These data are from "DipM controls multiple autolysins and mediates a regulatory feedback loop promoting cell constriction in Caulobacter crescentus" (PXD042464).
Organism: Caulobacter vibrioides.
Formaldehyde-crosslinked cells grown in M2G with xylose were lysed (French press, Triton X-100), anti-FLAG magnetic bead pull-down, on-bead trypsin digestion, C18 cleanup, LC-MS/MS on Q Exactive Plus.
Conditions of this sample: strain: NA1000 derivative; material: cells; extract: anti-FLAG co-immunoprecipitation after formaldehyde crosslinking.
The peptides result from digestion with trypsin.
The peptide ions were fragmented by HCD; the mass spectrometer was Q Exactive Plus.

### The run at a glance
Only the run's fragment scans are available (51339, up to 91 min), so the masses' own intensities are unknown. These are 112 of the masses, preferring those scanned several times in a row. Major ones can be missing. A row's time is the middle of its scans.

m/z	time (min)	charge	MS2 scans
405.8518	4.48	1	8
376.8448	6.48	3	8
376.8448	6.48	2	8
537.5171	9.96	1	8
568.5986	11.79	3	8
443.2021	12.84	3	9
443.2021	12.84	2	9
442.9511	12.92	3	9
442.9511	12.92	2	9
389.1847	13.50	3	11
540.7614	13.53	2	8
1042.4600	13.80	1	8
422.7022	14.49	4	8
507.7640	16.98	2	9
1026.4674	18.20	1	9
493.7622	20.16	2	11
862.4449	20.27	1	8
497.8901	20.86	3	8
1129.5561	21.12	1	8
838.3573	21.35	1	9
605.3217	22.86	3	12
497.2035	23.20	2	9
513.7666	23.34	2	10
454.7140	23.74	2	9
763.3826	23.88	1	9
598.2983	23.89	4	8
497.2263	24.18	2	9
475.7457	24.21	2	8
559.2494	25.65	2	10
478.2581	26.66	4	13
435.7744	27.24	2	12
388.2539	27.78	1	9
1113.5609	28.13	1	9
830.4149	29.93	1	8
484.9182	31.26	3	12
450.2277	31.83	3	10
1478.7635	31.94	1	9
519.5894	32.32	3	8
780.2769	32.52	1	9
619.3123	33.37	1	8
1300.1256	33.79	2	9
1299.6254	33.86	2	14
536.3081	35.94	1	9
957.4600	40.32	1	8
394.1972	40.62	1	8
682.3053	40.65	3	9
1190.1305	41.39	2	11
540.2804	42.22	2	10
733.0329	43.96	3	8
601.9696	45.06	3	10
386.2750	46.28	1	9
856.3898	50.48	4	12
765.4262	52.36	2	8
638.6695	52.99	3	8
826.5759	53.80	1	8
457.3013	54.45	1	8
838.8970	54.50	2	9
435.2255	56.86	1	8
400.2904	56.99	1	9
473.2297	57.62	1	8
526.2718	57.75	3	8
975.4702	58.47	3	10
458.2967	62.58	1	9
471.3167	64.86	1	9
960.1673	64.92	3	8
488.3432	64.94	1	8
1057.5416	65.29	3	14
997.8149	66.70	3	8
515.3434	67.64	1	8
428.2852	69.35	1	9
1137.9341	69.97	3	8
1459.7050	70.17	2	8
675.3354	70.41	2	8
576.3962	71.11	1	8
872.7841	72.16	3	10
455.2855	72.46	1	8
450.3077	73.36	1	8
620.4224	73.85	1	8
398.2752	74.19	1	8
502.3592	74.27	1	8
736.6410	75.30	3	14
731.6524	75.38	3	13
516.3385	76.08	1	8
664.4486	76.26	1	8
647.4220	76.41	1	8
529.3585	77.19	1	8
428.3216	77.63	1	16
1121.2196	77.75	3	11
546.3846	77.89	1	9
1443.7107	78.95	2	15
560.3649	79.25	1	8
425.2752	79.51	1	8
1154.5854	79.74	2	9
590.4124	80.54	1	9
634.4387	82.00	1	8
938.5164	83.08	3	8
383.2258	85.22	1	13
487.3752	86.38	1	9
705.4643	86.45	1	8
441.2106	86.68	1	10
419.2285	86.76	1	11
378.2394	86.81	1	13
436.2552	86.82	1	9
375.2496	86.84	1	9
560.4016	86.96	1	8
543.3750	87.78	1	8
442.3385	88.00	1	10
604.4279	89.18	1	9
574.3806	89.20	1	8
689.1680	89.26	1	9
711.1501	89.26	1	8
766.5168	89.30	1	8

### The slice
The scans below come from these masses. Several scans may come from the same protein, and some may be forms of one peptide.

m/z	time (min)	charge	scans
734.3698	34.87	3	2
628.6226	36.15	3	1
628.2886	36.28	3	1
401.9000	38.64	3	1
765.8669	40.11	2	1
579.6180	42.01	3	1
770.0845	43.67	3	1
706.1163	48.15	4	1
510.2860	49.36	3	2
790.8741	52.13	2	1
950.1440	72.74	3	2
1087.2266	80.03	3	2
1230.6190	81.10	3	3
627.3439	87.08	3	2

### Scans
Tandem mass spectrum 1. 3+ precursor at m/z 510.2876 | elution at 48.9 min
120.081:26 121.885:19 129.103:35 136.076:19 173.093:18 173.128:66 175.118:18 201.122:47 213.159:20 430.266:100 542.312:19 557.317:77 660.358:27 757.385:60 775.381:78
Assignments: 430.266 -> y4, 660.358 -> y6 +TE, 775.381 -> y7 +D, 201.122 -> b2 +TV, 542.312 -> b5 +VLE, 129.103 -> y1-H2O, 757.385 -> y7-H2O, 173.128 -> a2, 213.159 -> int VL
First choice: TVVLEIVDTEPSVK
P(correct): 0.90

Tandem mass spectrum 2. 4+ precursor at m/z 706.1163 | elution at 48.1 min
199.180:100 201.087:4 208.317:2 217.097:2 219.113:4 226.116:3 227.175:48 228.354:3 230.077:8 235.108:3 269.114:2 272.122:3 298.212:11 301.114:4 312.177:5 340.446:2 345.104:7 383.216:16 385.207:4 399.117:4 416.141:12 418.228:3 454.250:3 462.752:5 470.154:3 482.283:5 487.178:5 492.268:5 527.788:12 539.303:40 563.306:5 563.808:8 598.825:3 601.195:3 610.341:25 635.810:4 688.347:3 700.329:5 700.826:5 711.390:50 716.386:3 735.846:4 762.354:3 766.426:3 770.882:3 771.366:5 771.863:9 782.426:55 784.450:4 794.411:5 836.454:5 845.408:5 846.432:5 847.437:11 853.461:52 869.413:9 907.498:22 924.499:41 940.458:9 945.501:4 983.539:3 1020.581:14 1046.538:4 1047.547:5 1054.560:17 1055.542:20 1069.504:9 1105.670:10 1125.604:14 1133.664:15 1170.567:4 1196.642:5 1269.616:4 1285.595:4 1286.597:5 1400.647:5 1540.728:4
Assignments: 312.177 -> y2 +HR, 383.216 -> y3 +A, 482.283 -> y4 +V, 539.303 -> y5 +G, 610.341 -> y6 +A, 711.390 -> y7 +T, 782.426 -> y8 +A, 853.461 -> y9 +A, 924.499 -> y10 +A, 462.752 -> y10++, 1055.542 -> y11 +M, 1170.567 -> y12 +D, 1285.595 -> y13 +D, 700.329 -> y14++ +N, 735.846 -> y15++ +A, 771.366 -> y16++ +A, 227.175 -> b2 +LL, 298.212 -> b3 +A, 1020.581 -> b10, 1133.664 -> b11 +I, 418.228 -> y9-H2O++, 762.354 -> y16-H2O++, 199.180 -> a2, 1105.670 -> a11, 201.087 -> int AE, 219.113 -> int FA, 230.077 -> int ND, 272.122 -> int AAE, 301.114 -> int AND, 345.104 -> int NDD, 385.207 -> int LAAE, 416.141 -> int ANDD, 700.826 -> y14++ iso1, 1286.597 -> y13 iso1
First choice: LLAAEPRPTAIFAANDDMAAATAGVAHR
P(correct): 0.99

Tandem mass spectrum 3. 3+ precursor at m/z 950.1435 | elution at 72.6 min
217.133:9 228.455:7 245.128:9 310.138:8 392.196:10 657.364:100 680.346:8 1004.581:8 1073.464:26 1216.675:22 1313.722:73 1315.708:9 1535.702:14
Assignments: 1004.581 -> y9, 1216.675 -> y11 +PD, 1313.722 -> y12 +P, 657.364 -> y12++, 1073.464 -> b10, 1535.702 -> b14, 217.133 -> int PF-CO, 245.128 -> int PF, 310.138 -> int PPD, 392.196 -> int PFF
First choice: AHPEMSLGSYPFFAPPDVYGANLVLR
P(correct): 0.60

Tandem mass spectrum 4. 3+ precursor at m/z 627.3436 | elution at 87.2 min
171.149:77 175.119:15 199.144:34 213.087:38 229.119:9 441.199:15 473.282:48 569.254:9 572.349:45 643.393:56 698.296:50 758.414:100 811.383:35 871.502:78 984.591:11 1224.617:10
Assignments: 175.119 -> y1 +R, 473.282 -> y4 +NAL, 572.349 -> y5 +V, 643.393 -> y6 +A, 758.414 -> y7 +D, 871.502 -> y8 +I, 984.591 -> y9 +I, 199.144 -> b2 +VV, 171.149 -> a2, 213.087 -> int PD, 229.119 -> int VE, 441.199 -> int PDVE, 569.254 -> int PDVEQ, 698.296 -> int PDVEQE
First choice: VVPDVEQEIIDAVNALR
P(correct): 0.99

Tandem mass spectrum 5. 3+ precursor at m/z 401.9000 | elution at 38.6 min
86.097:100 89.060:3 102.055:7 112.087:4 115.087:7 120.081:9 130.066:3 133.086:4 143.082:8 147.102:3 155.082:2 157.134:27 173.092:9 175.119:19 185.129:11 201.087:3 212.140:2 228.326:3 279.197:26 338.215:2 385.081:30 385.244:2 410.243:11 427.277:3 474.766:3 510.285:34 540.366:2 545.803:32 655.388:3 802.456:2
Assignments: 175.119 -> y1 +R, 279.197 -> y4++ +LIR, 410.243 -> y6++ +FD, 474.766 -> y7++ +E, 510.285 -> y8++ +A, 545.803 -> y9++ +A, 185.129 -> b2 +LA, 427.277 -> y3-NH3, 540.366 -> y4-NH3, 655.388 -> y5-NH3, 802.456 -> y6-NH3, 157.134 -> a2, 115.087 -> int AA-CO, 143.082 -> int AA, 173.092 -> int AE-CO, 201.087 -> int AE, 86.097 -> L/I immonium, 102.055 -> E immonium, 112.087 -> R-NH3 immonium, 120.081 -> F immonium
First choice: LAAEFDLIRR
P(correct): 0.99

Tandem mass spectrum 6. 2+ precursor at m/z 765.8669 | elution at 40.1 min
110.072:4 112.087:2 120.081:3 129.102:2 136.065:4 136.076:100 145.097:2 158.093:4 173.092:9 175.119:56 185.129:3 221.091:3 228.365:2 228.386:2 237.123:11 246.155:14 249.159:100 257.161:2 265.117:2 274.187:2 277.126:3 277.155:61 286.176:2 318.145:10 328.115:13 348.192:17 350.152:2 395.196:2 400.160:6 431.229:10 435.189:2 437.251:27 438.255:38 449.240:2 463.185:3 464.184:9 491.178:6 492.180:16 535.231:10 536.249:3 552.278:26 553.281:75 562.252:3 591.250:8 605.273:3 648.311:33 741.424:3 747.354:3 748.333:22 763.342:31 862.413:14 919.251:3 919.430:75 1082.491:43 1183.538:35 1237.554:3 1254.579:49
Assignments: 175.119 -> y1 +R, 246.155 -> y2 +A, 535.231 -> y4 +C[+57.0215]E, 648.311 -> y5 +L, 763.342 -> y6 +D, 862.413 -> y7 +V, 919.430 -> y8 +G, 1082.491 -> y9 +Y, 1183.538 -> y10 +T, 1254.579 -> y11 +A, 277.155 -> b2 +YL, 348.192 -> b3 +A, 449.240 -> b4 +T, 158.093 -> y1-NH3, 1237.554 -> y11-NH3, 431.229 -> b4-H2O, 249.159 -> a2, 145.097 -> int AT-CO, 173.092 -> int AT, 185.129 -> int LA, 221.091 -> int YG, 237.123 -> int TY-CO, 265.117 -> int TY, 286.176 -> int LAT, 435.189 -> int YGVD, 112.087 -> R-NH3 immonium, 136.076 -> Y immonium
First choice: YLATYGVDLC[+57.0215]EAR
P(correct): 0.99

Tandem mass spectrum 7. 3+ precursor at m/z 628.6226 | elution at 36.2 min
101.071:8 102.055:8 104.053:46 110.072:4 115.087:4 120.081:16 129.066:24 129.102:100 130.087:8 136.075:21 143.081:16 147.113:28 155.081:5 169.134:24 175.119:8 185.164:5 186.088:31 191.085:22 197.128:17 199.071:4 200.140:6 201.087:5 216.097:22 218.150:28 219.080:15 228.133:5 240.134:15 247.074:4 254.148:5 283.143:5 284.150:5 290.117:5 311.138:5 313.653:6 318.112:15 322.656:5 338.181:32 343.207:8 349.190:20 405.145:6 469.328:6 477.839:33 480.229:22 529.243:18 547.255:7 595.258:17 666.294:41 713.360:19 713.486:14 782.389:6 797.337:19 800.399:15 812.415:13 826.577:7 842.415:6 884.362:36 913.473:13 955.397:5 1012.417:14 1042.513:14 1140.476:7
Assignments: 147.113 -> y1 +K, 218.150 -> y2 +A, 349.190 -> y3 +M, 480.229 -> y4 +M, 595.258 -> y5 +D, 666.294 -> y6 +A, 797.337 -> y7 +M, 884.362 -> y8 +S, 955.397 -> y9 +A, 1012.417 -> y10 +G, 1140.476 -> y12 +GA, 547.255 -> b5, 322.656 -> b6++ +P, 800.399 -> b8 +VG, 129.102 -> y1-H2O, 130.087 -> y1-NH3, 200.140 -> y2-H2O, 240.134 -> b2-H2O, 529.243 -> b5-H2O, 313.653 -> b6-H2O++, 782.389 -> b8-H2O, 102.055 -> a1, 186.088 -> int GAG, 216.097 -> int GAS, 228.133 -> int VGA, 254.148 -> int PVG, 290.117 -> int SMA, 318.112 -> int MAD, 405.145 -> int SMAD, 104.053 -> M immonium
First choice: EKSMAPVGAGASMADMMAK isolated at M+1
P(correct): 0.99

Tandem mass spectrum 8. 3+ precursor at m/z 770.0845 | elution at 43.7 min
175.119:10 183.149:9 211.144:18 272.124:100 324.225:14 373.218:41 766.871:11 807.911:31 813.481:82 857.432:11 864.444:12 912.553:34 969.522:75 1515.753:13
Assignments: 175.119 -> y1 +R, 373.218 -> y3 +PT, 857.432 -> y8, 1515.753 -> y14, 807.911 -> y15++ +V, 864.444 -> y16++ +I, 969.522 -> y18++ +PI, 272.124 -> b3 +AAE, 183.149 -> int PI-CO, 211.144 -> int PI, 324.225 -> int PII
First choice: AAEVPIIVAVNKMDKPGSDPTR
P(correct): 0.90

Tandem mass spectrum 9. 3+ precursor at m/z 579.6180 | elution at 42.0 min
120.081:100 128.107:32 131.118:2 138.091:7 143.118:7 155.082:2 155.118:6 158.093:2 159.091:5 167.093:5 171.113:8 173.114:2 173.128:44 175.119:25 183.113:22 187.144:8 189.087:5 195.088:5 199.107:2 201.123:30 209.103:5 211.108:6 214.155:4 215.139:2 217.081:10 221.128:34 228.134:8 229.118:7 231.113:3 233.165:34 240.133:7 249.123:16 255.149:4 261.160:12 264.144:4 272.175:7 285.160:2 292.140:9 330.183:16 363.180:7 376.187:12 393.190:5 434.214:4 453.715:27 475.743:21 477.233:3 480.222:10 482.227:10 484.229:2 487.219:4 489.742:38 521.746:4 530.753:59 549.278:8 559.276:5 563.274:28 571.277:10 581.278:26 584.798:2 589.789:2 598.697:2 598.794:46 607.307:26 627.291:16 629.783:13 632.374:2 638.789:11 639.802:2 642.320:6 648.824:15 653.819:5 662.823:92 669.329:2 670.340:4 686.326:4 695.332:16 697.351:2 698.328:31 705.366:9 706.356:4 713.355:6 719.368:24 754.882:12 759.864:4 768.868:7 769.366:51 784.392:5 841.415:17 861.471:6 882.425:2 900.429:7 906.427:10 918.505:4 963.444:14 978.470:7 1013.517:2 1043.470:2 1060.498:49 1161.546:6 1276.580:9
Assignments: 175.119 -> y1 +R, 393.190 -> y3 +SM, 480.222 -> y4 +S, 627.291 -> y5 +F, 698.328 -> y6 +A, 769.366 -> y7 +A, 906.427 -> y8 +H, 453.715 -> y8++, 963.444 -> y9 +G, 482.227 -> y9++, 1060.498 -> y10 +P, 530.753 -> y10++, 1161.546 -> y11 +T, 581.278 -> y11++, 1276.580 -> y12 +D, 638.789 -> y12++, 695.332 -> y13++ +L, 768.868 -> y14++ +F, 201.123 -> b2 +VT, 158.093 -> y1-NH3, 1043.470 -> y10-NH3, 521.746 -> y10-H2O++, 629.783 -> y12-H2O++, 686.326 -> y13-H2O++, 759.864 -> y14-H2O++, 183.113 -> b2-H2O, 330.183 -> b3-H2O, 475.743 -> b9-H2O++, 173.128 -> a2, 155.082 -> int PG, 167.093 -> int GH-CO, 171.113 -> int TP-CO, 189.087 -> int DT-CO, 195.088 -> int GH, 199.107 -> int TP, 209.103 -> int HA, 217.081 -> int DT, 221.128 -> int TF-CO, 229.118 -> int LD, 231.113 -> int TF-H2O, 233.165 -> int FL-CO, 249.123 -> int TF, 261.160 -> int FL, 292.140 -> int PGH, 363.180 -> int PGHA, 376.187 -> int FLD, 434.214 -> int PGHAA, 477.233 -> int TFLD, 120.081 -> F immonium
First choice: VTFLDTPGHAAFSSMR
P(correct): 0.99

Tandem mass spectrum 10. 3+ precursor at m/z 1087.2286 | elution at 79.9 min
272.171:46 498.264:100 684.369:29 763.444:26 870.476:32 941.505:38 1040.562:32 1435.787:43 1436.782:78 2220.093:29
Assignments: 272.171 -> y2 +PR, 498.264 -> y4 +PE, 684.369 -> y6 +SV, 870.476 -> y8 +SV, 941.505 -> y9 +A, 1040.562 -> y10 +V, 1435.787 -> y14, 2220.093 -> b22
First choice: ASASLLDQVMVEAYGSTTPLNAVASVSVPEPR
P(correct): 0.60

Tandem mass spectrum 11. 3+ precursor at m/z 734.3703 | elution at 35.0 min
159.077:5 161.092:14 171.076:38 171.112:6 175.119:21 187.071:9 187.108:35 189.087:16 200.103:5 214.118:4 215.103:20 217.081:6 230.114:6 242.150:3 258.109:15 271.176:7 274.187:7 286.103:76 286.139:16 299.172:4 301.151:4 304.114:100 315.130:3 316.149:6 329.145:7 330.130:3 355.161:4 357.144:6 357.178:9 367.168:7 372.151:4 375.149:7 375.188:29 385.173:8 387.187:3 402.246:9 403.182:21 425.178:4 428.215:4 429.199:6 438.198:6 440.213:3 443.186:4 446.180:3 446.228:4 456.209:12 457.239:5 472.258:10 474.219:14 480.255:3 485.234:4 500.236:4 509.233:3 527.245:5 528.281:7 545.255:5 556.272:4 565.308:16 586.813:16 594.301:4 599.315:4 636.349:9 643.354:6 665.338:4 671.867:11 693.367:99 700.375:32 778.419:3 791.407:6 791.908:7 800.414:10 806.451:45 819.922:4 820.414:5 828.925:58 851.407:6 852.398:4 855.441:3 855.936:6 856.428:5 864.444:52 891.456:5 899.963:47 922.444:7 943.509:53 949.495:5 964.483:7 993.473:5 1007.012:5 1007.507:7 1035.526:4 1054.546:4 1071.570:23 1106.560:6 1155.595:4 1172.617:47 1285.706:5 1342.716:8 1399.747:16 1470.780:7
Assignments: 175.119 -> y1 +R, 274.187 -> y2 +V, 402.246 -> y3 +Q, 565.308 -> y4 +Y, 636.349 -> y5 +A, 693.367 -> y6 +G, 806.451 -> y7 +I, 943.509 -> y8 +H, 472.258 -> y8++, 1071.570 -> y9 +Q, 1172.617 -> y10 +T, 586.813 -> y10++, 1285.706 -> y11 +I, 643.354 -> y11++, 1342.716 -> y12 +G, 671.867 -> y12++, 1399.747 -> y13 +G, 700.375 -> y13++, 1470.780 -> y14 +A, 800.414 -> y15++ +E, 828.925 -> y16++ +G, 864.444 -> y17++ +A, 899.963 -> y18++ +A, 949.495 -> y19++ +V, 1007.012 -> y20++ +D, 189.087 -> b2 +ST, 304.114 -> b3 +D, 403.182 -> b4 +V, 474.219 -> b5 +A, 545.255 -> b6 +A, 1054.546 -> y9-NH3, 1155.595 -> y10-NH3, 791.407 -> y15-H2O++, 791.908 -> y15-NH3++, 819.922 -> y16-H2O++, 820.414 -> y16-NH3++, 855.441 -> y17-H2O++, 855.936 -> y17-NH3++, 891.456 -> y18-NH3++, 171.076 -> b2-H2O, 286.103 -> b3-H2O, 385.173 -> b4-H2O, 456.209 -> b5-H2O, 527.245 -> b6-H2O, 161.092 -> a2, 375.188 -> a4, 159.077 -> int GE-CO, 171.112 -> int VA, 187.071 -> int GE, 187.108 -> int DV-CO, 200.103 -> int AAG, 215.103 -> int DV, 217.081 -> int TD, 230.114 -> int TQ, 242.150 -> int VAA, 258.109 -> int AGE, 286.139 -> int DVA, 299.172 -> int VAAG, 315.130 -> int GEAG, 316.149 -> int TDV, 329.145 -> int AAGE, 357.178 -> int DVAA, 387.187 -> int TDVA, 480.255 -> int ITQH, 1007.507 -> y20++ iso1
First choice: STDVAAGEAGGITQHIGAYQVR
P(correct): 0.99

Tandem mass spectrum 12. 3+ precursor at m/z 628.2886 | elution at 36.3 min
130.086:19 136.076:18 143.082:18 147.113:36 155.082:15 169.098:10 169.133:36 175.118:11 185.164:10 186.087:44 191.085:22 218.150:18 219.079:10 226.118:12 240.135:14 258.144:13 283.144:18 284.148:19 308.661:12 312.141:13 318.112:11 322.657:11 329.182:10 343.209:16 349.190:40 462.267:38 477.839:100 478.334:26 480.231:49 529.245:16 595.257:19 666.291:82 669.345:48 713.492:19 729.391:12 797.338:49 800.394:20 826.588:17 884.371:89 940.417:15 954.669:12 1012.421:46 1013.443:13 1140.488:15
Assignments: 147.113 -> y1 +K, 218.150 -> y2 +A, 349.190 -> y3 +M, 480.231 -> y4 +M, 595.257 -> y5 +D, 666.291 -> y6 +A, 797.338 -> y7 +M, 884.371 -> y8 +S, 1012.421 -> y10 +GA, 1140.488 -> y12 +GA, 258.144 -> b2 +EK, 322.657 -> b6++, 800.394 -> b8 +VG, 130.086 -> y1-NH3, 240.135 -> b2-H2O, 529.245 -> b5-H2O, 169.098 -> int AP, 186.087 -> int GAG, 191.085 -> int SM-CO, 219.079 -> int SM, 318.112 -> int MAD
First choice: EKSMAPVGAGASMADMMAK
P(correct): 0.99

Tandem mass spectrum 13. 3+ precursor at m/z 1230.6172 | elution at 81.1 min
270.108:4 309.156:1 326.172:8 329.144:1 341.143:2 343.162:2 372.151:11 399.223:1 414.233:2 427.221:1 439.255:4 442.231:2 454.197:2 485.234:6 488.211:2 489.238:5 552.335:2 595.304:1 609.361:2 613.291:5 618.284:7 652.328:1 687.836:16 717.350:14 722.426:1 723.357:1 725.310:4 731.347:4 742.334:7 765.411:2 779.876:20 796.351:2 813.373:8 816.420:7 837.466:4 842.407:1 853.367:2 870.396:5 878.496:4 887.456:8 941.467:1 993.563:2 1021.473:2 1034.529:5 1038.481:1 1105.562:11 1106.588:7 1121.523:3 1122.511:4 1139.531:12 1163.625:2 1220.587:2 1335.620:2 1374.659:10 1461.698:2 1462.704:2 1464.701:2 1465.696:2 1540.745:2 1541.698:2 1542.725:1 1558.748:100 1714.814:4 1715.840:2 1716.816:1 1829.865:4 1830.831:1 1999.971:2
Assignments: 489.238 -> y4, 618.284 -> y5 +E, 717.350 -> y6 +V, 816.420 -> y7 +V, 887.456 -> y8 +A, 1034.529 -> y9 +F, 1105.562 -> y10 +A, 1220.587 -> y11 +D, 1374.659 -> y13 +PG, 687.836 -> y13++, 1461.698 -> y14 +S, 731.347 -> y14++, 1558.748 -> y15 +P, 779.876 -> y15++, 1829.865 -> y18 +DGV, 1999.971 -> y20 +GL, 372.151 -> b3 +NEQ, 485.234 -> b4 +L, 613.291 -> b5 +Q, 742.334 -> b6 +E, 813.373 -> b7 +A, 870.396 -> b8 +G, 1038.481 -> b10 +PA, 1139.531 -> b11 +T, 1464.701 -> b14 +PVE, 1540.745 -> y15-H2O, 725.310 -> b6-NH3, 796.351 -> b7-NH3, 853.367 -> b8-NH3, 1121.523 -> b11-H2O, 1122.511 -> b11-NH3, 270.108 -> int PGD, 326.172 -> int PVE, 329.144 -> int QEA, 341.143 -> int PGDA, 343.162 -> int VEN, 399.223 -> int LGLD, 427.221 -> int TPVE, 439.255 -> int PVEI, 442.231 -> int LQEA, 488.211 -> int PGDAF, 552.335 -> int PVEIL, 595.304 -> int PATPVE, 609.361 -> int PVEILG, 1462.704 -> y14 iso1, 1465.696 -> b14 iso1
First choice: NEQLQEAGPATPVEILGLDGVPSPGDAFAVVENEAR
P(correct): 0.99

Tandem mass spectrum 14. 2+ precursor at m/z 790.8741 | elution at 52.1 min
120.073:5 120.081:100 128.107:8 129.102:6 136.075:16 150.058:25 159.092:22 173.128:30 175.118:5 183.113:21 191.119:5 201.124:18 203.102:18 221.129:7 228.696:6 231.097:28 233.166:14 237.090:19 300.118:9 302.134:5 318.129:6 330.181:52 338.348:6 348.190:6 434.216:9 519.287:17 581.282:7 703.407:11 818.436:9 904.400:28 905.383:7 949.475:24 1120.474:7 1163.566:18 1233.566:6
Compared with scan 9, this peptide measures about 156.10 Da lighter. The peaks in common include scan 9's b2. Moved by the same mass: that scan's y3 to 237.090 (y2 here), y10 to 904.400 (y9 here), y12 to 1120.474 (y11 here).
Assignments: 150.058 -> y1 +M, 237.090 -> y2 +S, 904.400 -> y9, 1120.474 -> y11 +DT, 1233.566 -> y12 +L, 201.124 -> b2 +VT, 348.190 -> b3 +F, 183.113 -> b2-H2O, 330.181 -> b3-H2O, 173.128 -> a2, 434.216 -> int PGHAA, 581.282 -> int PGHAAF, 120.081 -> F immonium
First choice: VTFLDTPGHAAFSSM
P(correct): 0.90

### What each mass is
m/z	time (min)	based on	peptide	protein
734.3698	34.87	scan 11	STDVAAGEAGGITQHIGAYQVR	infB
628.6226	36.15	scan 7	EKSMAPVGAGASMADMMAK isolated at M+1	infB
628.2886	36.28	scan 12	EKSMAPVGAGASMADMMAK	infB
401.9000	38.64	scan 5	LAAEFDLIRR	BMFP membrane fusogenic protein (A0A0H3C618)
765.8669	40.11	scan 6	YLATYGVDLC[+57.0215]EAR	Competence/damage-inducible protein CinA (A0A0H3CBF9)
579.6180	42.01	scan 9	VTFLDTPGHAAFSSMR	infB
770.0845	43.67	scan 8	AAEVPIIVAVNKMDKPGSDPTR	infB
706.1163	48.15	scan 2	LLAAEPRPTAIFAANDDMAAATAGVAHR	xylR
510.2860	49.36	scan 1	TVVLEIVDTEPSVK	efp
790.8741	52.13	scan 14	VTFLDTPGHAAFSSM	infB
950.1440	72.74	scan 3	AHPEMSLGSYPFFAPPDVYGANLVLR (uncertain)	Competence/damage-inducible protein CinA (A0A0H3CBF9), if the peptide is right
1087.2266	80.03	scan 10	ASASLLDQVMVEAYGSTTPLNAVASVSVPEPR (uncertain)	frr, if the peptide is right
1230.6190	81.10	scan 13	NEQLQEAGPATPVEILGLDGVPSPGDAFAVVENEAR	infB
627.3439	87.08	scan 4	VVPDVEQEIIDAVNALR	Competence/damage-inducible protein CinA (A0A0H3CBF9)

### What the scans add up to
- Scans 4 and 6: 2 peptides of Competence/damage-inducible protein CinA (CCNA_02756, A0A0H3CBF9). These scans cover residues 32-61 of its 252 residues. Scan 3 may belong here too.
- Scans 7, 8, 9, 11, 12, 13 and 14: 6 peptides of Translation initiation factor IF-2 (infB, Q9AC25). These scans cover residues 529-550, 557-572, 605-626, 731-766 and 780-798 of its 1009 residues.